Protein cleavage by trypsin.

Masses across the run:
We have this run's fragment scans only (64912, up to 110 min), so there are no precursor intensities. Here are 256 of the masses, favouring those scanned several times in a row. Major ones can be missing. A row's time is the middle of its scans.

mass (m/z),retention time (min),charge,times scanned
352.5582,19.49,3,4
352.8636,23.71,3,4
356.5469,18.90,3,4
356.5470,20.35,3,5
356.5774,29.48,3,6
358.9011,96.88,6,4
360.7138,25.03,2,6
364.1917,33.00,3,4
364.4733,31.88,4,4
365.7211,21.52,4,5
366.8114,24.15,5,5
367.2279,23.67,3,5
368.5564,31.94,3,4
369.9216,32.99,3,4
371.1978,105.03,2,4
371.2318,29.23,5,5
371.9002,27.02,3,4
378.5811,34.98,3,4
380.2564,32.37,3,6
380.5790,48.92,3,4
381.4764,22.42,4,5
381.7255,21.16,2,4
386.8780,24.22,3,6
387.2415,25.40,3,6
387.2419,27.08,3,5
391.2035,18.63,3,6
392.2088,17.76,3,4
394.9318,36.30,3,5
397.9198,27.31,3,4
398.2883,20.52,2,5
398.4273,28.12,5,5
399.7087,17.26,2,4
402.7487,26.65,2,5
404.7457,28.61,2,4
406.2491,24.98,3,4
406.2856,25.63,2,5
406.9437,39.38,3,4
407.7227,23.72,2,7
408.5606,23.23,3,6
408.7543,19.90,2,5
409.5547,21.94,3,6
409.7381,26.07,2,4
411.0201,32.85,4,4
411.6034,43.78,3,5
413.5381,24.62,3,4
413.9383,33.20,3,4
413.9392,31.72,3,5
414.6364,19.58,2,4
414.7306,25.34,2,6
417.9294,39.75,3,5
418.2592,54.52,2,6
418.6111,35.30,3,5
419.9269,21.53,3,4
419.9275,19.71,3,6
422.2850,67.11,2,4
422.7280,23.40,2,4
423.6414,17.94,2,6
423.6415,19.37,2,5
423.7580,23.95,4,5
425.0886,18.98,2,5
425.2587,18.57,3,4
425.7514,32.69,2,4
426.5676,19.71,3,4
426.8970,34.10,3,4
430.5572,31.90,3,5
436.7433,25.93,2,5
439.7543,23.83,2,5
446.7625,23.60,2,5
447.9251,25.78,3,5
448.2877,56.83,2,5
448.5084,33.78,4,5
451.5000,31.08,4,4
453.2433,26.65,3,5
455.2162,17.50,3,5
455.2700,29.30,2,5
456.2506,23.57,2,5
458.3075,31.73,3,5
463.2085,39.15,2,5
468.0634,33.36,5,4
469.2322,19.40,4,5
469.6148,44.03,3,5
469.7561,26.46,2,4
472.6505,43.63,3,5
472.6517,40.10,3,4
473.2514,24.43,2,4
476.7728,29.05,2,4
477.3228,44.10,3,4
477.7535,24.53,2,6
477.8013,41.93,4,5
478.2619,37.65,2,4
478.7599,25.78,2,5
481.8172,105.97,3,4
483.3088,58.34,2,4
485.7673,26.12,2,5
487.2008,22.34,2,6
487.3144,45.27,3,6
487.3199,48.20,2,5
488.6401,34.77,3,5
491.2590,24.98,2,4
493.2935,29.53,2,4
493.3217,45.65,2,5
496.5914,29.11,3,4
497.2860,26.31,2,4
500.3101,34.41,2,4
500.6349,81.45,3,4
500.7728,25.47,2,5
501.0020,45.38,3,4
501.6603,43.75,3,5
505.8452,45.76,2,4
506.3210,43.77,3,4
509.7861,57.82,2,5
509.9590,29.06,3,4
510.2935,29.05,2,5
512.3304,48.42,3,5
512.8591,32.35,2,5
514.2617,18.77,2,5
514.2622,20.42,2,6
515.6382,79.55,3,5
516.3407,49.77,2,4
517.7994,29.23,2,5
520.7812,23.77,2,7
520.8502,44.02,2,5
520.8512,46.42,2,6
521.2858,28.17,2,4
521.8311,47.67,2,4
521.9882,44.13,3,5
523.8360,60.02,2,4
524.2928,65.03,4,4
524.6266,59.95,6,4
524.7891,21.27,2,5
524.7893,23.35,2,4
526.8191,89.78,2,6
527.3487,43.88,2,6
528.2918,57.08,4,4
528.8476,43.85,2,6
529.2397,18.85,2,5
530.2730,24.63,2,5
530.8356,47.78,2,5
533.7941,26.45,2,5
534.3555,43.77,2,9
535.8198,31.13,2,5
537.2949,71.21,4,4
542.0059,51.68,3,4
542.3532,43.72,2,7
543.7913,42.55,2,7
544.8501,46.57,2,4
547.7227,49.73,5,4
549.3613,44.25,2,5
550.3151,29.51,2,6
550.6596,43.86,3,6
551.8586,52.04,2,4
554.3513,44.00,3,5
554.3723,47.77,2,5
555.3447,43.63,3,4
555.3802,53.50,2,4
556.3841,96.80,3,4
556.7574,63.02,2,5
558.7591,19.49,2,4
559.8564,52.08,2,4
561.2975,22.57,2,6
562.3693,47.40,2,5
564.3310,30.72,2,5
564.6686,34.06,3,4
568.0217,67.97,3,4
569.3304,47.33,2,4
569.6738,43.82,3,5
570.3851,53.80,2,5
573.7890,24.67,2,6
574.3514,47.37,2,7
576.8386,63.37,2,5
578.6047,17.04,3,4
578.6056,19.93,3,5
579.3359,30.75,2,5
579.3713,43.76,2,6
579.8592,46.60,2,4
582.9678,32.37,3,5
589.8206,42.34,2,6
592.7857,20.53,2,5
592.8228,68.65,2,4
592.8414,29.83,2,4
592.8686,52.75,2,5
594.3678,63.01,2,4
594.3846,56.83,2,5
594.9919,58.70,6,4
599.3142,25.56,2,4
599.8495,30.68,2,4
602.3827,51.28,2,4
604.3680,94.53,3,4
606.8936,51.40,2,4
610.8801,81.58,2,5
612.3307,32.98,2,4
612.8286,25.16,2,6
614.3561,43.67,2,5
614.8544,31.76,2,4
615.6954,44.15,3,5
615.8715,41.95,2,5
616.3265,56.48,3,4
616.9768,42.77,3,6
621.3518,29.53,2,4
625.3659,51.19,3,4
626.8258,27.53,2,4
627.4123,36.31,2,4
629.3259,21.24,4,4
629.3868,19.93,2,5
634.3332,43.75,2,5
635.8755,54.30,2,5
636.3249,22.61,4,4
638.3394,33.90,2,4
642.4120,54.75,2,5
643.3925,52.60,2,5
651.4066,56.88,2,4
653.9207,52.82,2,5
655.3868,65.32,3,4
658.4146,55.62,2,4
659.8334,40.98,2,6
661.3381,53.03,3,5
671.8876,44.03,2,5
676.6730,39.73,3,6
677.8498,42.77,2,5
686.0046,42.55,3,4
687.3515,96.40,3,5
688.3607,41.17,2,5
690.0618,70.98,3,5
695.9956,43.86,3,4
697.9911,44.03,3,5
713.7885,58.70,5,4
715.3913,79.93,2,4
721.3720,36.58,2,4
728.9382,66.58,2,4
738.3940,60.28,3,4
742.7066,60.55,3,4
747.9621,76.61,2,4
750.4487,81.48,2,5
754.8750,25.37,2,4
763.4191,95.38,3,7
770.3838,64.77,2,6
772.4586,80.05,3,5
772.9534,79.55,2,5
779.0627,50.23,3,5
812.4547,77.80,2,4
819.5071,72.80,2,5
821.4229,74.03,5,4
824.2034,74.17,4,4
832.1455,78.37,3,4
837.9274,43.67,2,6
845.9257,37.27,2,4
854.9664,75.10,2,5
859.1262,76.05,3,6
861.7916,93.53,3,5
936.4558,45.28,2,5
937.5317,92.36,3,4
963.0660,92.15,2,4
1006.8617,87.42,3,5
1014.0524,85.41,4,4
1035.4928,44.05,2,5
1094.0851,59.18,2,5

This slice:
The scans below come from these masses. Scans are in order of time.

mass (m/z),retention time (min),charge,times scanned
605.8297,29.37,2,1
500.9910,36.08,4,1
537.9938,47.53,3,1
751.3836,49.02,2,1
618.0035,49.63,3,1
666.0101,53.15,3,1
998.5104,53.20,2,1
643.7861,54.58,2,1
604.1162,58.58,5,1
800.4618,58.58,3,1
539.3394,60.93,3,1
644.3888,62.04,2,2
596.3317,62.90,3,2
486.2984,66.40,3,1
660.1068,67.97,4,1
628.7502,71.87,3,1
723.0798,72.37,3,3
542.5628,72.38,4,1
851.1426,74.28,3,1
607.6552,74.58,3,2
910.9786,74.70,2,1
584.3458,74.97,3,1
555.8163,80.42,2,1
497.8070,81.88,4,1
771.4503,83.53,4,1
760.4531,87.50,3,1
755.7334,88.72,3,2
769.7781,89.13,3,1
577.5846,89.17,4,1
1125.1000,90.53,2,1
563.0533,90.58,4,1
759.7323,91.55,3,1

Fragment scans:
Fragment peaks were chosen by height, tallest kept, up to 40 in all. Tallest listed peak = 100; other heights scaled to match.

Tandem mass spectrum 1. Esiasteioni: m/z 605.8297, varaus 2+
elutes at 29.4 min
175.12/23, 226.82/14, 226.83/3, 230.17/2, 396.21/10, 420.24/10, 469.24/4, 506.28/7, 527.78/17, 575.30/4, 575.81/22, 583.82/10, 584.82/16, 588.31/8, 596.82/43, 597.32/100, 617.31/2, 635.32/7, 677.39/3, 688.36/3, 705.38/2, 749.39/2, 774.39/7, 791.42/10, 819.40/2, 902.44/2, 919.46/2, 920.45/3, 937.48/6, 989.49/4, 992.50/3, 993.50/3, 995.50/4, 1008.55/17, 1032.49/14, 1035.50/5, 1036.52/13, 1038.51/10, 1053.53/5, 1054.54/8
Best hit: (+304.21)-DREMTVR
Posterior probability: 99%
Fragment ions:
* 175.12 = y1
* 396.21 = y6++
* 420.24 = b1
* 469.24 = b5++
* 506.28 = y4
* 596.82 = prec-H2O++
* 597.32 = prec-NH3++
* 617.31 = y5-H2O
* 635.32 = y5
* 677.39 = a3
* 688.36 = b3-NH3
* 705.38 = b3
* 774.39 = y6-NH3
* 791.42 = y6
* 819.40 = b4-NH3
* 919.46 = b5-H2O
* 920.45 = b5-NH3
* 937.48 = b5

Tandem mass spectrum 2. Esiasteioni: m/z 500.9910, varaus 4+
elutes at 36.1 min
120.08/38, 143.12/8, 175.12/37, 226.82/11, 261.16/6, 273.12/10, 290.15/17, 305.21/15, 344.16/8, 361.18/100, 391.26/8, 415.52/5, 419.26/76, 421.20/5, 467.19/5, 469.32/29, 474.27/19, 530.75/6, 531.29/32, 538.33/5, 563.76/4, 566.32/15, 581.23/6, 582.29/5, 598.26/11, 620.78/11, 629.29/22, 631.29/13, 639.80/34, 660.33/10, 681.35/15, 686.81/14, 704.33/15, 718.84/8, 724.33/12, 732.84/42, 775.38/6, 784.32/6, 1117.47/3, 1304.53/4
Best hit: no peptide assigned

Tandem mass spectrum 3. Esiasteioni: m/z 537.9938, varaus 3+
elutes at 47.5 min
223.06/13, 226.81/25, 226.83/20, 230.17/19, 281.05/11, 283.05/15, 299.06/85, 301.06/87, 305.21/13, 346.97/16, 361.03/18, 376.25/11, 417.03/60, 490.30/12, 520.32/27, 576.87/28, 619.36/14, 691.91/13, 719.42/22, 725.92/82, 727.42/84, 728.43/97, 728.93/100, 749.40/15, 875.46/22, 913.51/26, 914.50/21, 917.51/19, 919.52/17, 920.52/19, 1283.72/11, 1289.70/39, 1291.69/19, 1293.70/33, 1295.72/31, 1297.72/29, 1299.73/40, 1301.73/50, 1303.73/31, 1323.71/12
Best hit: (+304.21)-K(+304.21)TGGSLLGDR
Posterior probability: 90%
Fragment ions:
* 305.21 = intact tag
* 520.32 = b5++
* 576.87 = b6++
* 719.42 = b9++
* 875.46 = y9

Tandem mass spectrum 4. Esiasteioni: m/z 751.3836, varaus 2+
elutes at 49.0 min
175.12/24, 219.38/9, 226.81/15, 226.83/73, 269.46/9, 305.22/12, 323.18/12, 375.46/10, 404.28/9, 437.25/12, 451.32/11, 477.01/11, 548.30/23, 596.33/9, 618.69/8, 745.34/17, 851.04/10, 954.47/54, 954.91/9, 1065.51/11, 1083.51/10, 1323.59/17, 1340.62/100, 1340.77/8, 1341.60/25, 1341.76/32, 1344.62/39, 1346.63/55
Best hit: (+304.21)-NEPYQEYVR
Posterior probability: 70%
Fragment ions:
* 175.12 = y1
* 305.22 = intact tag
* 437.25 = y3
* 548.30 = b2
* 954.47 = y7
* 1065.51 = b6
* 1083.51 = y8

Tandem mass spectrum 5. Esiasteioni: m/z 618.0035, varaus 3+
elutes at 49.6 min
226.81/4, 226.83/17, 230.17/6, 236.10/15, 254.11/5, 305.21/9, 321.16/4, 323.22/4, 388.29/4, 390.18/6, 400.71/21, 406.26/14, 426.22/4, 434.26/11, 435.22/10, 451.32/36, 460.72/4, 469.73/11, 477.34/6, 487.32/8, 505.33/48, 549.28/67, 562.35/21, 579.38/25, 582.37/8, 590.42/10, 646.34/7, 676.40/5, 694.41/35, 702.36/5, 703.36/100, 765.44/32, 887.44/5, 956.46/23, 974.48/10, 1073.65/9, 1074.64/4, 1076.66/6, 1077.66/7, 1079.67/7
Best hit: (+304.21)-EDPGPSSLADQK(+304.21)
Posterior probability: 99%
Fragment ions:
* 305.21 = intact tag
* 406.26 = a1
* 434.26 = b1
* 451.32 = y1
* 549.28 = b2
* 562.35 = y2-NH3
* 579.38 = y2
* 646.34 = b3
* 676.40 = y3-H2O
* 694.41 = y3
* 703.36 = b4
* 765.44 = y4
* 887.44 = b6
* 956.46 = b7-H2O
* 974.48 = b7

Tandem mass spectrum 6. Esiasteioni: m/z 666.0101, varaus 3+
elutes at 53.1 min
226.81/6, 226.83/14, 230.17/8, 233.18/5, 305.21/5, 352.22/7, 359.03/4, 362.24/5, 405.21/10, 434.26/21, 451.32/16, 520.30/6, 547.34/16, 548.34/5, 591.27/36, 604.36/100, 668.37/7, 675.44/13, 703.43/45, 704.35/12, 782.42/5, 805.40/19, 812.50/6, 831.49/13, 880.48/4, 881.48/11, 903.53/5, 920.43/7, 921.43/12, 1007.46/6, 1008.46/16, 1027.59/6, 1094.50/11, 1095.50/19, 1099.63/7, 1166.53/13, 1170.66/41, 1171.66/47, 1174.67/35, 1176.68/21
Best hit: (+304.21)-ELGVQASSDTIGETER
Posterior probability: 99%
Fragment ions:
* 305.21 = intact tag
* 405.21 = y3
* 434.26 = b1
* 547.34 = b2
* 591.27 = y5
* 604.36 = b3
* 675.44 = a4
* 703.43 = b4
* 704.35 = y6
* 805.40 = y7
* 831.49 = b5
* 920.43 = y8
* 1007.46 = y9
* 1094.50 = y10

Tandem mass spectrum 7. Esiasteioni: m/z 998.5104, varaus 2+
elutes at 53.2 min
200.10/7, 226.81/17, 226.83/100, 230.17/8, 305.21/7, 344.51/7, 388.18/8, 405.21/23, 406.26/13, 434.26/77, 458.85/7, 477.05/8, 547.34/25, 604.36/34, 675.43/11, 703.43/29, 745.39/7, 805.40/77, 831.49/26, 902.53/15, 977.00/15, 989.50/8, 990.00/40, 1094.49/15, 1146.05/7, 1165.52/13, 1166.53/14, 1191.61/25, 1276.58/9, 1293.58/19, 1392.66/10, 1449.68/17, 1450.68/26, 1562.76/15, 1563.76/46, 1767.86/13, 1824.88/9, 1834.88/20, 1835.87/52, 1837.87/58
Same neutral mass as scan 6, at another charge and at about the same time. The peaks in common include scan 6's b1, b2, b3, b4, b5, y3, y7 and y10.
Best hit: (+304.21)-ELGVQASSDTIGETER
Posterior probability: 99%
Fragment ions:
* 200.10 = QA internal
* 305.21 = intact tag
* 388.18 = y3-NH3
* 405.21 = y3
* 406.26 = a1
* 434.26 = b1
* 547.34 = b2
* 604.36 = b3
* 675.43 = a4
* 703.43 = b4
* 805.40 = y7
* 831.49 = b5
* 902.53 = b6
* 989.50 = prec-H2O++
* 990.00 = prec-NH3++
* 1094.49 = y10
* 1165.52 = y11
* 1166.53 = y11 M+1
* 1191.61 = b9
* 1293.58 = y12
* 1392.66 = y13
* 1449.68 = y14
* 1450.68 = y14 M+1
* 1562.76 = y15

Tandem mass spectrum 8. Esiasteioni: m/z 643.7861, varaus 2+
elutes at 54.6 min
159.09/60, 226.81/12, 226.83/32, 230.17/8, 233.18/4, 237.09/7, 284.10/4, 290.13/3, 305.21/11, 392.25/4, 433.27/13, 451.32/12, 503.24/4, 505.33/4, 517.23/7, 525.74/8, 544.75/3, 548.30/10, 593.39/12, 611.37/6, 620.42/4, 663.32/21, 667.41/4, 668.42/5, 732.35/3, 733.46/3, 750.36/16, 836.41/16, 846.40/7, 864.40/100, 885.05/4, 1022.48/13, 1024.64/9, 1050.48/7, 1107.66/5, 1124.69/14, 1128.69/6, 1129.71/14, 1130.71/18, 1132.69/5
Best hit: (+304.21)-QDDSNWMS
Posterior probability: 99%
Fragment ions:
* 159.09 = imm W
* 237.09 = y2
* 305.21 = intact tag
* 433.27 = b1
* 548.30 = b2
* 663.32 = b3
* 732.35 = b4-H2O
* 750.36 = b4
* 836.41 = a5
* 846.40 = b5-H2O
* 864.40 = b5
* 1022.48 = a6
* 1050.48 = b6

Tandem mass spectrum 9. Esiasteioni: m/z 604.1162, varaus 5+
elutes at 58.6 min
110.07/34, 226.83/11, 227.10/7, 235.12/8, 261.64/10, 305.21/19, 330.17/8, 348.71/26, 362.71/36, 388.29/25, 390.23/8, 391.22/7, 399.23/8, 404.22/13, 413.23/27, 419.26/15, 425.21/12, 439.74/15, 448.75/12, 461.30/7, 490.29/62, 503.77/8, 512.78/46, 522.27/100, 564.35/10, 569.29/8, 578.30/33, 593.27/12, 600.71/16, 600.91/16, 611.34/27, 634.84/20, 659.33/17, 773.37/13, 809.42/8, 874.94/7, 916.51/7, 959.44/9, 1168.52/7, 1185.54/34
Best hit: (+304.21)-NAPHTAQMLMK(+304.21)PEWNHPYSR
Posterior probability: 99%
Fragment ions:
* 110.07 = imm H
* 227.10 = PE internal
* 235.12 = PH internal
* 261.64 = y4++
* 305.21 = intact tag
* 330.17 = y5++
* 362.71 = b4++
* 404.22 = b5-H2O++
* 413.23 = b5++
* 419.26 = b1
* 425.21 = y3
* 439.74 = b6-H2O++
* 448.75 = b6++
* 490.29 = b2
* 503.77 = b7-H2O++
* 512.78 = b7++
* 522.27 = y4
* 564.35 = MK(+304.21) internal
* 569.29 = b8-H2O++
* 578.30 = b8++
* 593.27 = y9++
* 600.71 = prec-NH3^5
* 600.91 = prec-NH3^5 M+1
* 611.34 = b11+++
* 634.84 = b9++
* 659.33 = y5
* 773.37 = y6
* 809.42 = y10++
* 874.94 = y11++
* 916.51 = b11++
* 959.44 = y7
* 1168.52 = y9-NH3
* 1185.54 = y9

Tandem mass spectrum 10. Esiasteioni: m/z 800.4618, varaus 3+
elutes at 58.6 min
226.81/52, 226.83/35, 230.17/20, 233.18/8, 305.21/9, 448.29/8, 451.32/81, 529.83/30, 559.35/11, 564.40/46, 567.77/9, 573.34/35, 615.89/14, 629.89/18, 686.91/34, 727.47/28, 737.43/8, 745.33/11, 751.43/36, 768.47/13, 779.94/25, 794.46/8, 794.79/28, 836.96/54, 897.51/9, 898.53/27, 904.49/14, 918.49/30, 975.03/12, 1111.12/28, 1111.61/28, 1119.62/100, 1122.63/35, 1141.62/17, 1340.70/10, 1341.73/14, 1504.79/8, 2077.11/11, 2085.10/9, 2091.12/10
Best hit: (+304.21)-GK(+304.21)TYSINEGNYIK(+304.21)
Posterior probability: 99%
Fragment ions:
* 305.21 = intact tag
* 448.29 = b3++
* 451.32 = y1
* 529.83 = b4++
* 564.40 = y2
* 573.34 = b5++
* 629.89 = b6++
* 686.91 = b7++
* 727.47 = y3
* 751.43 = b8++
* 779.94 = b9++
* 794.46 = prec-H2O+++
* 794.79 = prec-NH3+++
* 836.96 = b10++
* 898.53 = y5
* 918.49 = b11++
* 975.03 = b12++
* 1141.62 = y7
* 1341.73 = y9
* 1504.79 = y10

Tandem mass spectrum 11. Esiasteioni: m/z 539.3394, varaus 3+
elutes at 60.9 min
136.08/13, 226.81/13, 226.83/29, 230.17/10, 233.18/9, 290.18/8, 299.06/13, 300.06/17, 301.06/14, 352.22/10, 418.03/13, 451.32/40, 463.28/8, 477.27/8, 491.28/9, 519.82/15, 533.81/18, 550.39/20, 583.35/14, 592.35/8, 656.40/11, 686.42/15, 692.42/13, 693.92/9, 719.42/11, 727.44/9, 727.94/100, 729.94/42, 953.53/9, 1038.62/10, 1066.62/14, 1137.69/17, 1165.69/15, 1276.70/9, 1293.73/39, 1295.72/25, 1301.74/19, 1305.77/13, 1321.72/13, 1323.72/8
Best hit: (+304.21)-RLEYSLVK(+304.21)
Posterior probability: 99%
Fragment ions:
* 136.08 = imm Y
* 352.22 = b3++
* 451.32 = y1
* 477.27 = b5++
* 533.81 = b6++
* 550.39 = y2
* 583.35 = b7++
* 686.42 = b3-NH3
* 953.53 = b5
* 1038.62 = a6
* 1066.62 = b6
* 1137.69 = y7-H2O
* 1165.69 = b7

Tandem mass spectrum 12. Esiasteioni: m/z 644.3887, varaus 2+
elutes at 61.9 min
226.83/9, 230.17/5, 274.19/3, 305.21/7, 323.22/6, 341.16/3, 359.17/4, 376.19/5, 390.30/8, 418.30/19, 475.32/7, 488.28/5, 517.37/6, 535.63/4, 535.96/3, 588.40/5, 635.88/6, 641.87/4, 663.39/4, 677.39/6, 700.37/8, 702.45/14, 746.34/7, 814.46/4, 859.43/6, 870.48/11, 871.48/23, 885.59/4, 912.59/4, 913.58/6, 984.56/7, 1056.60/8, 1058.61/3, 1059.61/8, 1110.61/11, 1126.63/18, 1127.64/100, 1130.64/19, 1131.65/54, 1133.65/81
Best hit: (+304.21)-LGLGGPIGSGR
Posterior probability: 99%
Fragment ions:
* 305.21 = intact tag
* 359.17 = y4-NH3
* 376.19 = y4
* 390.30 = a1
* 418.30 = b1
* 475.32 = b2
* 588.40 = b3
* 700.37 = y8
* 702.45 = b5
* 870.48 = y10
* 912.59 = b7

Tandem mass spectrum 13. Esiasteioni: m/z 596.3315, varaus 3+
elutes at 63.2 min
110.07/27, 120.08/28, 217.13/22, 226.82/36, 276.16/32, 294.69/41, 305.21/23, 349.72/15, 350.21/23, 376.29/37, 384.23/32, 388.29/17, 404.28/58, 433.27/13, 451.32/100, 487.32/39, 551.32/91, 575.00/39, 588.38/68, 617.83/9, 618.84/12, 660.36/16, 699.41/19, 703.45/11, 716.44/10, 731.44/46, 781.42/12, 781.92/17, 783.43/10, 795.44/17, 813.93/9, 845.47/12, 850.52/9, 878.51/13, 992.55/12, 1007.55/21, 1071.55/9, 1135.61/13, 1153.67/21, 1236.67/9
Best hit: (+304.21)-VM(+15.99)PFFEQHK(+304.21)
Posterior probability: 99%
Fragment ions:
* 110.07 = imm H
* 120.08 = imm F
* 294.69 = y2++
* 305.21 = intact tag
* 350.21 = y3-NH3++
* 376.29 = a1
* 404.28 = b1
* 451.32 = y1
* 487.32 = b2-CH4SO
* 551.32 = b2
* 575.00 = prec-CH4SO+++
* 588.38 = y2
* 618.84 = y7++
* 699.41 = y3-NH3
* 716.44 = y3
* 731.44 = b4-CH4SO
* 795.44 = b4
* 845.47 = y4
* 878.51 = b5-CH4SO
* 992.55 = y5
* 1007.55 = b6-CH4SO
* 1071.55 = b6
* 1135.61 = b7-CH4SO
* 1236.67 = y7

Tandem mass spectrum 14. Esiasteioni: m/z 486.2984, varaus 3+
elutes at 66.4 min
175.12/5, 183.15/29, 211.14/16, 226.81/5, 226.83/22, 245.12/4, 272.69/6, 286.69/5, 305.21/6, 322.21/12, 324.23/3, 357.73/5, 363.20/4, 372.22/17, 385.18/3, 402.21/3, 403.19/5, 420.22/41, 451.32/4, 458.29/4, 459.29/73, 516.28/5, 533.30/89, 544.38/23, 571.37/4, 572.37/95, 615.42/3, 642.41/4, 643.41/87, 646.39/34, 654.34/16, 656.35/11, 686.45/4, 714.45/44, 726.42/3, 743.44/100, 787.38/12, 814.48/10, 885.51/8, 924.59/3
Best hit: (+304.21)-PGIAAPIIGTSR
Posterior probability: 99%
Fragment ions:
* 175.12 = y1
* 183.15 = PI-CO internal
* 211.14 = PI internal
* 245.12 = y2-NH3
* 305.21 = intact tag
* 324.23 = PII internal
* 363.20 = y3
* 372.22 = y7++
* 402.21 = y4-H2O
* 403.19 = y4-NH3
* 420.22 = y4
* 459.29 = b2
* 516.28 = y5-NH3
* 533.30 = y5
* 544.38 = a3
* 572.37 = b3
* 615.42 = a4
* 643.41 = b4
* 646.39 = y6
* 686.45 = a5
* 714.45 = b5
* 726.42 = y7-NH3
* 743.44 = y7
* 814.48 = y8
* 885.51 = y9
* 924.59 = b7

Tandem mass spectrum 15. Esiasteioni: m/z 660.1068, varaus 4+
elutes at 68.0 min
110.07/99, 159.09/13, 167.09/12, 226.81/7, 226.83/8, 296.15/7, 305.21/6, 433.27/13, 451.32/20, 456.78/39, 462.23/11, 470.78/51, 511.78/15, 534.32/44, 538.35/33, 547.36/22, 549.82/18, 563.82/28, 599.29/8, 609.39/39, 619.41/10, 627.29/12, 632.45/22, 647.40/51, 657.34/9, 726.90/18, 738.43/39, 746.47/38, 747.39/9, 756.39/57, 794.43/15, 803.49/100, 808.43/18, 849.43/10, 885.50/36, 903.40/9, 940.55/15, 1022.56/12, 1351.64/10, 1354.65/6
Best hit: (+304.21)-GATIVGHWPTAGYHFEASK(+304.21)
Posterior probability: 99%
Fragment ions:
* 110.07 = imm H
* 159.09 = imm W
* 305.21 = intact tag
* 433.27 = b2
* 451.32 = y1
* 470.78 = b7++
* 511.78 = y6++
* 534.32 = b3
* 538.35 = y2
* 563.82 = b8++
* 609.39 = y3
* 619.41 = a4
* 627.29 = PTAGYH internal
* 647.40 = b4
* 657.34 = y9++
* 726.90 = b12++
* 738.43 = y4
* 746.47 = b5
* 747.39 = y11-H2O++
* 756.39 = y11++
* 803.49 = b6
* 808.43 = b13++
* 849.43 = y12++
* 885.50 = y5
* 940.55 = b7
* 1022.56 = y6

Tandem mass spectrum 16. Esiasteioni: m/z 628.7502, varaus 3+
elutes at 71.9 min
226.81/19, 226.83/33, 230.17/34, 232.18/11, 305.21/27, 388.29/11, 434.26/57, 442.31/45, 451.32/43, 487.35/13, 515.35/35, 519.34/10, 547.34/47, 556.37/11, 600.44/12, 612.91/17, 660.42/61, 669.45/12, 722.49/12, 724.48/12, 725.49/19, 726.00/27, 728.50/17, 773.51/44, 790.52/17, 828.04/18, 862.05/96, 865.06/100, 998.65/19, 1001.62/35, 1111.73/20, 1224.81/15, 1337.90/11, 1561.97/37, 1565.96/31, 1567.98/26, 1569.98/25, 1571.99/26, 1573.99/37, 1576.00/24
Best hit: (+304.21)-EIIILDK(+304.21)K(+304.21)
Posterior probability: 99%
Fragment ions:
* 305.21 = intact tag
* 434.26 = b1
* 442.31 = y2++
* 451.32 = y1
* 519.34 = a2
* 547.34 = b2
* 556.37 = y4++
* 612.91 = y5++
* 660.42 = b3
* 669.45 = y6++
* 726.00 = y7++
* 773.51 = b4
* 998.65 = y3
* 1001.62 = b6
* 1111.73 = y4
* 1224.81 = y5
* 1337.90 = y6

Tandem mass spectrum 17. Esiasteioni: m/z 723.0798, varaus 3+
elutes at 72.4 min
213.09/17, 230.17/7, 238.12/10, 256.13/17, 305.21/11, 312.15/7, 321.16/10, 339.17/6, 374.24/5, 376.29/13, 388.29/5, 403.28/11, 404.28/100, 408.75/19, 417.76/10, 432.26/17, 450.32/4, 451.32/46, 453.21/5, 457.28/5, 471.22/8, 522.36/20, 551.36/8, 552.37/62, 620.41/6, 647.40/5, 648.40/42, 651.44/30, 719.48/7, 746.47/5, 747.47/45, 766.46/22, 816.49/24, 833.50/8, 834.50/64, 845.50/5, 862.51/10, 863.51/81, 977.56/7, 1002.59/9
Best hit: (+304.21)-VPFVSPASTNPDVTK(+304.21)
Posterior probability: 99%
Fragment ions:
* 213.09 = PD internal
* 238.12 = SPA-H2O internal
* 256.13 = SPA internal
* 305.21 = intact tag
* 312.15 = PDV internal
* 376.29 = a1
* 404.28 = b1
* 432.26 = y5++
* 451.32 = y1
* 471.22 = PASTN internal
* 552.37 = y2
* 620.41 = a3
* 648.40 = b3
* 651.44 = y3
* 719.48 = a4
* 747.47 = b4
* 766.46 = y4
* 816.49 = b5-H2O
* 834.50 = b5
* 845.50 = y5-H2O
* 863.51 = y5
* 977.56 = y6
* 1002.59 = b7

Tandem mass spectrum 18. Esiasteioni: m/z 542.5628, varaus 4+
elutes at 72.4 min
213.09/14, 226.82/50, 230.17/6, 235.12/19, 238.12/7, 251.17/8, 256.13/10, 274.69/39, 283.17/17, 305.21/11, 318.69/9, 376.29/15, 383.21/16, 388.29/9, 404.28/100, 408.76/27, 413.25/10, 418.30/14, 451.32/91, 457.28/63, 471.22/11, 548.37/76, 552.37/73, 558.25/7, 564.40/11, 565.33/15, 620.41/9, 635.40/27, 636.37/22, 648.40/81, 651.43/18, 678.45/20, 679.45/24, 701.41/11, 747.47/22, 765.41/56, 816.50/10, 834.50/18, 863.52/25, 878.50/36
The same neutral mass as scan 17, in a different charge state and at about the same time. The peaks in common include scan 17's b1, b3, b4, b5, y1, y2, y3 and y5.
Best hit: (+304.21)-VPFVSPASTNPDVTK(+304.21)
Posterior probability: 99%
Fragment ions:
* 213.09 = PD internal
* 238.12 = SPA-H2O internal
* 256.13 = SPA internal
* 305.21 = intact tag
* 376.29 = a1
* 404.28 = b1
* 451.32 = y1
* 471.22 = PASTN internal
* 552.37 = y2
* 620.41 = a3
* 648.40 = b3
* 651.43 = y3
* 747.47 = b4
* 834.50 = b5
* 863.52 = y5
Likely co-fragmented peptide: (+304.21)-LM(+15.99)AELLSPK(+304.21)/3 at m/z 542.66, with y2 548.37, b2 565.33, y3 635.40, b3 636.37, b4 765.41, b5 878.50

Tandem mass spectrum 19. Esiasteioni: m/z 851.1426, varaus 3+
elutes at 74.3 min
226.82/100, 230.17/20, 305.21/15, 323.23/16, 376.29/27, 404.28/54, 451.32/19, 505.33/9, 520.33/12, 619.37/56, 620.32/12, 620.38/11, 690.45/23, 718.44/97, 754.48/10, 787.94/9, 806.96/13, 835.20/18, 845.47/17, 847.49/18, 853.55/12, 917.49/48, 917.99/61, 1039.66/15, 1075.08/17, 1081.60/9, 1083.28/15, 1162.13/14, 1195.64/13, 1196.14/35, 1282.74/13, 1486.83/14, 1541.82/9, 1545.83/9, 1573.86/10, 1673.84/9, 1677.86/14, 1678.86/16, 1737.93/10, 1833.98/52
Best hit: (+304.21)-VTNVPYSGFNESVVFK(+304.21)R
Posterior probability: 99%
Fragment ions:
* 305.21 = intact tag
* 376.29 = a1
* 404.28 = b1
* 505.33 = b2
* 520.33 = y6++
* 619.37 = b3
* 690.45 = a4
* 718.44 = b4
* 754.48 = y3
* 845.47 = prec-NH3+++
* 853.55 = y4
* 917.49 = y13++
* 917.99 = y13++ M+1
* 1039.66 = y6
* 1282.74 = y8
* 1486.83 = y10
* 1573.86 = y11
* 1833.98 = y13

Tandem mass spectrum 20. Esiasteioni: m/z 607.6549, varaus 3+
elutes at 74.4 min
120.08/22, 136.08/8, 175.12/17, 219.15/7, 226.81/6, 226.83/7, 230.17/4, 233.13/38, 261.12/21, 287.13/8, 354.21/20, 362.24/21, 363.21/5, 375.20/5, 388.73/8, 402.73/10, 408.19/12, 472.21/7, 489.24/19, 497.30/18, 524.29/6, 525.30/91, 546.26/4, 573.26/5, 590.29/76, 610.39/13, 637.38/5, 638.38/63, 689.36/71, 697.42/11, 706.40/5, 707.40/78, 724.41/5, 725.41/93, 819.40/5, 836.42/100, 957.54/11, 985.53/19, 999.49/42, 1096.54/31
Best hit: (+304.21)-GYLSPYFVTNAER
Posterior probability: 99%
Fragment ions:
* 120.08 = imm F
* 136.08 = imm Y
* 175.12 = y1
* 233.13 = PY-CO internal
* 261.12 = PY internal
* 287.13 = y2-NH3
* 362.24 = b1
* 375.20 = y3
* 408.19 = PYF internal
* 472.21 = y4-NH3
* 489.24 = y4
* 497.30 = a2
* 525.30 = b2
* 573.26 = y5-NH3
* 590.29 = y5
* 610.39 = a3
* 638.38 = b3
* 689.36 = y6
* 697.42 = a4
* 707.40 = b4-H2O
* 725.41 = b4
* 819.40 = y7-NH3
* 836.42 = y7
* 957.54 = a6
* 985.53 = b6
* 999.49 = y8
* 1096.54 = y9

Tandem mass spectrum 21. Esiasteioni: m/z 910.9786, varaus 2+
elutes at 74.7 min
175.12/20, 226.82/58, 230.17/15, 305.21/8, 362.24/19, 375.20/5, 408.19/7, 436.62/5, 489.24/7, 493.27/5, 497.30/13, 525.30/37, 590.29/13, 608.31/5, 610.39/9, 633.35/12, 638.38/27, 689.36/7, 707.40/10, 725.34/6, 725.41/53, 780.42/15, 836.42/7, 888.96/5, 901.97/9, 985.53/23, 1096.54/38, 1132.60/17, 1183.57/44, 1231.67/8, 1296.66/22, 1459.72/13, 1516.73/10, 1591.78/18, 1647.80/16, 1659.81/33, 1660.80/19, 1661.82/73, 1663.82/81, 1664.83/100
Same neutral mass as scan 20, at another charge and at about the same time. Shared peaks include scan 20's b6, y1, y3, y4, y5, y6, y7 and y9.
Best hit: (+304.21)-GYLSPYFVTNAER
Posterior probability: 99%
Fragment ions:
* 175.12 = y1
* 305.21 = intact tag
* 362.24 = b1
* 375.20 = y3
* 408.19 = PYF internal
* 489.24 = y4
* 497.30 = a2
* 525.30 = b2
* 590.29 = y5
* 608.31 = PYFVT internal
* 610.39 = a3
* 638.38 = b3
* 689.36 = y6
* 707.40 = b4-H2O
* 725.41 = b4
* 836.42 = y7
* 901.97 = prec-H2O++
* 985.53 = b6
* 1096.54 = y9
* 1132.60 = b7
* 1183.57 = y10
* 1231.67 = b8
* 1296.66 = y11
* 1459.72 = y12

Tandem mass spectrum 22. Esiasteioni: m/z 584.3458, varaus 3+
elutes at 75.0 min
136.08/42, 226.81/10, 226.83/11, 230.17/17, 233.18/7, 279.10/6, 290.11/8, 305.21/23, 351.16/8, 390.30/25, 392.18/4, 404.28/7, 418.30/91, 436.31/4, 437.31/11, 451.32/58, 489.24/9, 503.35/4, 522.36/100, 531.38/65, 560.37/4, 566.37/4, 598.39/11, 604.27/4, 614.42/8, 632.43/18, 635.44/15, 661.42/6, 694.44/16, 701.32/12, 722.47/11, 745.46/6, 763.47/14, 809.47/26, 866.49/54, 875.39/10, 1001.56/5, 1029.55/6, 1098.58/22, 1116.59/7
Best hit: (+304.21)-IIYDGYSIAK(+304.21)
Posterior probability: 99%
Fragment ions:
* 136.08 = imm Y
* 279.10 = YD internal
* 305.21 = intact tag
* 390.30 = a1
* 392.18 = IYD internal
* 418.30 = b1
* 451.32 = y1
* 522.36 = y2
* 531.38 = b2
* 635.44 = y3
* 694.44 = b3
* 722.47 = y4
* 809.47 = b4
* 866.49 = b5
* 1001.56 = a6
* 1029.55 = b6
* 1098.58 = b7-H2O
* 1116.59 = b7

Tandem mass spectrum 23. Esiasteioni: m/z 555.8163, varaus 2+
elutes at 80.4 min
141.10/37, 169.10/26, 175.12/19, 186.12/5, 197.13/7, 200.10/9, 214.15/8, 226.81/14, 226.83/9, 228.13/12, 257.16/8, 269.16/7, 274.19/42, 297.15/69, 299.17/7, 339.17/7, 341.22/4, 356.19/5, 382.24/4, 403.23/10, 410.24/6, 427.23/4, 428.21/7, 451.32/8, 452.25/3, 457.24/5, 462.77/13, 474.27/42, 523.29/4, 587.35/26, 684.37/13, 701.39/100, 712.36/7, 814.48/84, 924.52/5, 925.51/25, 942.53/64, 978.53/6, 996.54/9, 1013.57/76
Best hit: not identified

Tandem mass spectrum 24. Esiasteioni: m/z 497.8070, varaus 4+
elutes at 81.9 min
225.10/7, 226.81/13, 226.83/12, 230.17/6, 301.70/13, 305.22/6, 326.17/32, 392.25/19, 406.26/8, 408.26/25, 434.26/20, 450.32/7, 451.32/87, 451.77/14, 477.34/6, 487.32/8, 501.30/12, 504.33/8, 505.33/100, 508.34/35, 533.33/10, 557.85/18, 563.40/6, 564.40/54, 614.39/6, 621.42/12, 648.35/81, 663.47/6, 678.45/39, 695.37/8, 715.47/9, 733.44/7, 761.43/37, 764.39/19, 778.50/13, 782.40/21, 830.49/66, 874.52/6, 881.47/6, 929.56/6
Best hit: (+304.21)-EVDLLLVSHGLGK(+304.21)
Posterior probability: 99%
Fragment ions:
* 225.10 = SH internal
* 305.22 = intact tag
* 406.26 = a1
* 408.26 = y5++
* 434.26 = b1
* 451.32 = y1
* 451.77 = y6++
* 501.30 = y7++
* 505.33 = a2
* 508.34 = y2
* 533.33 = b2
* 557.85 = y8++
* 614.39 = y9++
* 621.42 = y3
* 648.35 = b3
* 678.45 = y4
* 733.44 = a4
* 761.43 = b4
* 874.52 = b5
Likely co-fragmented peptide: (+304.21)-SLPIDVLK(+304.21)/3 at m/z 498.32, with y2 564.40, y3 663.47, b4 715.47, y4 778.50, b5 830.49, b6 929.56

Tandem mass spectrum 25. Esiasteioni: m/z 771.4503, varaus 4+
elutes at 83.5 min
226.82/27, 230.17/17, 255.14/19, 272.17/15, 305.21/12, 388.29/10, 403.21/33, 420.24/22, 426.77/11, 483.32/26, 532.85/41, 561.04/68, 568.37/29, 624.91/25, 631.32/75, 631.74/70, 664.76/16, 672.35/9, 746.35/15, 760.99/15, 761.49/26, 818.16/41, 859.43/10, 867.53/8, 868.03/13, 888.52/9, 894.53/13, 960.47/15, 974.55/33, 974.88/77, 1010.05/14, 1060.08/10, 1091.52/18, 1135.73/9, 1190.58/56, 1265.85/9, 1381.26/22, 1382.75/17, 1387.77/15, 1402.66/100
Best hit: (+304.21)-DK(+304.21)LVALK(+304.21)PDVMTLDVEMPR
Posterior probability: 99%
Fragment ions:
* 255.14 = y2-NH3
* 272.17 = y2
* 305.21 = intact tag
* 403.21 = y3
* 420.24 = b1
* 426.77 = b2++
* 483.32 = b3++
* 532.85 = b4++
* 561.04 = b7+++
* 568.37 = b5++
* 624.91 = b6++
* 631.32 = y5
* 631.74 = b9+++
* 664.76 = b10+++
* 746.35 = y6
* 818.16 = b14+++
* 859.43 = y7
* 888.52 = y18+++
* 960.47 = y8
* 1010.05 = y15++
* 1091.52 = y9
* 1135.73 = b5
* 1190.58 = y10
* 1402.66 = y12

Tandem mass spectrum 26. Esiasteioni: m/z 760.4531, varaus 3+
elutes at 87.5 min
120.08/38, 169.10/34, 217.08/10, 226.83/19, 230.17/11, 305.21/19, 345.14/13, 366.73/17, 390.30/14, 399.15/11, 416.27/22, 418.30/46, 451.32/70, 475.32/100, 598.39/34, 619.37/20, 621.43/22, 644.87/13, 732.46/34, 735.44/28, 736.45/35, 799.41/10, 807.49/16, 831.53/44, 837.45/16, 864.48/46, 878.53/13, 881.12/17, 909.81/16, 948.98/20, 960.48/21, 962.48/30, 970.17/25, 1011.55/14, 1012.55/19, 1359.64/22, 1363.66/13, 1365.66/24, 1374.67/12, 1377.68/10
Best hit: (+304.21)-SLNLVSEQLLAAN(+0.98)GLK(+304.21)
Posterior probability: 98%
Fragment ions:
* 305.21 = intact tag
* 345.14 = SEQ internal
* 451.32 = y1
* 619.37 = b3
* 621.43 = y3
* 732.46 = b4
* 736.45 = y4
* 807.49 = y5
* 831.53 = b5
* 878.53 = y6

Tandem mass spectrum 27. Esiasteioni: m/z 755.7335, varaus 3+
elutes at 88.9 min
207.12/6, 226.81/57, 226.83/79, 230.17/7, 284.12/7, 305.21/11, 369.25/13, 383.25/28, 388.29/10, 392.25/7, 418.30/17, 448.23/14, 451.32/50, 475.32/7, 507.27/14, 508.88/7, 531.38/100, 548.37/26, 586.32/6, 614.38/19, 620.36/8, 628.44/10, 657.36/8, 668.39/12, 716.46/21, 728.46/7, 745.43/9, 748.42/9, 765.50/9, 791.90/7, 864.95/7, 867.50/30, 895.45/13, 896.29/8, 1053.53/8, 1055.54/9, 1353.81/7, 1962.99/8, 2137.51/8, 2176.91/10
Best hit: (+304.21)-SDIQM(+15.99)IFQDPLASLNPR
Posterior probability: 90%
Fragment ions:
* 305.21 = intact tag
* 392.25 = b1
* 507.27 = b2
* 586.32 = y5
* 620.36 = b3
* 657.36 = y6
* 748.42 = b4
* 867.50 = y8
* 895.45 = b5

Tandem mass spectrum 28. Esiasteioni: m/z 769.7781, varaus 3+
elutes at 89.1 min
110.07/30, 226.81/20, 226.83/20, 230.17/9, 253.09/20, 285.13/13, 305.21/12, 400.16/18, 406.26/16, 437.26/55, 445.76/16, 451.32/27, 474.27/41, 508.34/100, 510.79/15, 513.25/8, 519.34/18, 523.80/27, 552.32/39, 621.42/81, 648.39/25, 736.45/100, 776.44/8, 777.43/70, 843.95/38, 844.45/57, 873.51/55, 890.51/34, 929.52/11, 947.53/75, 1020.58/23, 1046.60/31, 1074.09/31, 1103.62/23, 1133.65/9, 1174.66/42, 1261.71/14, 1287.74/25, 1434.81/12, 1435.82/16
Best hit: (+304.21)-TLEELGVGALFHDIGK(+304.21)
Posterior probability: 99%
Fragment ions:
* 110.07 = imm H
* 253.09 = HD internal
* 285.13 = FH internal
* 305.21 = intact tag
* 400.16 = FHD internal
* 406.26 = b1
* 437.26 = y5++
* 451.32 = y1
* 508.34 = y2
* 510.79 = y6++
* 513.25 = LFHD internal
* 519.34 = b2
* 621.42 = y3
* 648.39 = b3
* 736.45 = y4
* 777.43 = b4
* 843.95 = b13++
* 844.45 = b13++ M+1
* 873.51 = y5
* 890.51 = b5
* 929.52 = b6-H2O
* 947.53 = b6
* 1020.58 = y6
* 1046.60 = b7
* 1103.62 = b8
* 1133.65 = y7
* 1174.66 = b9
* 1261.71 = y9
* 1287.74 = b10
* 1434.81 = b11
* 1435.82 = b11 M+1

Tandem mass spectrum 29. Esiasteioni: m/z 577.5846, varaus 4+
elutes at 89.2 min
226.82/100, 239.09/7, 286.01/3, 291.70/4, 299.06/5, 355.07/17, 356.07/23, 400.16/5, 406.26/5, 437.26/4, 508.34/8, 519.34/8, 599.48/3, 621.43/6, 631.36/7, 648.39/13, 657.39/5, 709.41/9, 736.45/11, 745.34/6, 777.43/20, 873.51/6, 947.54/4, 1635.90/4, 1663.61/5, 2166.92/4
Same neutral mass as scan 28, at another charge and at about the same time. Shared peaks include that scan's b2, b3, b4, y2, y3, y4, y5 and y5++.
Best hit: (+304.21)-TLEELGVGALFHDIGK(+304.21)
Posterior probability: 99%
Fragment ions:
* 400.16 = FHD internal
* 406.26 = b1
* 437.26 = y5++
* 508.34 = y2
* 519.34 = b2
* 621.43 = y3
* 631.36 = y9++
* 648.39 = b3
* 709.41 = y11++
* 736.45 = y4
* 777.43 = b4
* 873.51 = y5

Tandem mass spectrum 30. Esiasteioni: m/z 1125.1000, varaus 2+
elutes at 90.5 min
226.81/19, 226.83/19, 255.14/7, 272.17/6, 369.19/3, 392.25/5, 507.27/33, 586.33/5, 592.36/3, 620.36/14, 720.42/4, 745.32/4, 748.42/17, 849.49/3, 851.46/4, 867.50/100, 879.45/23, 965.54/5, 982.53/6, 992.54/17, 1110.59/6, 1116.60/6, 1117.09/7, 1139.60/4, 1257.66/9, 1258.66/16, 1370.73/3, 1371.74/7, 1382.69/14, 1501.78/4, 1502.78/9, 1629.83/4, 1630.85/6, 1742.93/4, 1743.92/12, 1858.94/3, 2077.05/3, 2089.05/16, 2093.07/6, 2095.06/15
Against scan 27, this peptide measures about 15.99 Da lighter. Recurring here: that scan's b1, b2, b3, b4, y5 and y8. Moved by the same mass: that scan's b5 to 879.45.
Best hit: (+304.21)-SDIQMIFQDPLASLNPR
Posterior probability: 99%
Fragment ions:
* 255.14 = y2-NH3
* 272.17 = y2
* 369.19 = y3-NH3
* 392.25 = b1
* 507.27 = b2
* 586.33 = y5
* 592.36 = a3
* 620.36 = b3
* 748.42 = b4
* 849.49 = y8-H2O
* 867.50 = y8
* 879.45 = b5
* 982.53 = y9
* 992.54 = b6
* 1110.59 = y10
* 1139.60 = b7
* 1257.66 = y11
* 1370.73 = y12
* 1382.69 = b9
* 1501.78 = y13
* 1629.83 = y14
* 1742.93 = y15

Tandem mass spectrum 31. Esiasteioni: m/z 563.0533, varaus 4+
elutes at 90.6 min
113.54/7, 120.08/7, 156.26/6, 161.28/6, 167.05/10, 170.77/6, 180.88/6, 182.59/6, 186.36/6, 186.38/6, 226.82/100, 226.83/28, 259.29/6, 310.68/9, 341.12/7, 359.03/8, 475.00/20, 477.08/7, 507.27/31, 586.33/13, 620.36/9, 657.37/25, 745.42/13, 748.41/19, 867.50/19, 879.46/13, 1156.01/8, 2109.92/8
The same neutral mass as scan 30, in a different charge state and at about the same time. The peaks in common include that scan's b2, b3, b4, b5, y5 and y8.
Best hit: (+304.21)-SDIQMIFQDPLASLNPR
Posterior probability: 90%
Fragment ions:
* 120.08 = imm F
* 507.27 = b2
* 586.33 = y5
* 620.36 = b3
* 657.37 = y6
* 748.41 = b4
* 867.50 = y8
* 879.46 = b5

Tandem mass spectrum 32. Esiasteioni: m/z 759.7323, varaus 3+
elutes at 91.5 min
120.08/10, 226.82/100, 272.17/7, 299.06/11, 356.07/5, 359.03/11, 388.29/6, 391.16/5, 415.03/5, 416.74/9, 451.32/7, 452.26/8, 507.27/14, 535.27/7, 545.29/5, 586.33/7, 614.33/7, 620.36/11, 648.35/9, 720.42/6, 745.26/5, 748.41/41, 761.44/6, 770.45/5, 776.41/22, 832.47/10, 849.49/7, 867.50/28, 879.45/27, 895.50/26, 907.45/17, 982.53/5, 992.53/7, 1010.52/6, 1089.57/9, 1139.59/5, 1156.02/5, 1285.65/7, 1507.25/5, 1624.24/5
Best hit: unknown

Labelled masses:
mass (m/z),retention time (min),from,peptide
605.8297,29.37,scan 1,(+304.21)-DREMTVR
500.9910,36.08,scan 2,not assigned
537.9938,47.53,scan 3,(+304.21)-K(+304.21)TGGSLLGDR
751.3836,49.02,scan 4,(+304.21)-NEPYQEYVR (uncertain)
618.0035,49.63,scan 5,(+304.21)-EDPGPSSLADQK(+304.21)
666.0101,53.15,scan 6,(+304.21)-ELGVQASSDTIGETER
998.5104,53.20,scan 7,(+304.21)-ELGVQASSDTIGETER
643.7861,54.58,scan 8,(+304.21)-QDDSNWMS
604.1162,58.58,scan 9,(+304.21)-NAPHTAQMLMK(+304.21)PEWNHPYSR
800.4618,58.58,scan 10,(+304.21)-GK(+304.21)TYSINEGNYIK(+304.21)
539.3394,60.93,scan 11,(+304.21)-RLEYSLVK(+304.21)
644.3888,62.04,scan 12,(+304.21)-LGLGGPIGSGR
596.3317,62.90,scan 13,(+304.21)-VM(+15.99)PFFEQHK(+304.21)
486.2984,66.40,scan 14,(+304.21)-PGIAAPIIGTSR
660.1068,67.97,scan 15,(+304.21)-GATIVGHWPTAGYHFEASK(+304.21)
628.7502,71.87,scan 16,(+304.21)-EIIILDK(+304.21)K(+304.21)
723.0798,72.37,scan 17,(+304.21)-VPFVSPASTNPDVTK(+304.21)
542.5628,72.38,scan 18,(+304.21)-VPFVSPASTNPDVTK(+304.21)
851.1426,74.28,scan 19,(+304.21)-VTNVPYSGFNESVVFK(+304.21)R
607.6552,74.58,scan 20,(+304.21)-GYLSPYFVTNAER
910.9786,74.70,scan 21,(+304.21)-GYLSPYFVTNAER
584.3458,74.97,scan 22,(+304.21)-IIYDGYSIAK(+304.21)
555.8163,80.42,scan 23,not assigned
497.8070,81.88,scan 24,(+304.21)-EVDLLLVSHGLGK(+304.21)
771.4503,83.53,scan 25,(+304.21)-DK(+304.21)LVALK(+304.21)PDVMTLDVEMPR
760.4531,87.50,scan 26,(+304.21)-SLNLVSEQLLAAN(+0.98)GLK(+304.21)
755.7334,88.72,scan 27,(+304.21)-SDIQM(+15.99)IFQDPLASLNPR
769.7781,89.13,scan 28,(+304.21)-TLEELGVGALFHDIGK(+304.21)
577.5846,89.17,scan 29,(+304.21)-TLEELGVGALFHDIGK(+304.21)
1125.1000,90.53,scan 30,(+304.21)-SDIQMIFQDPLASLNPR
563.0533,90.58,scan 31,(+304.21)-SDIQMIFQDPLASLNPR
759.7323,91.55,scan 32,not assigned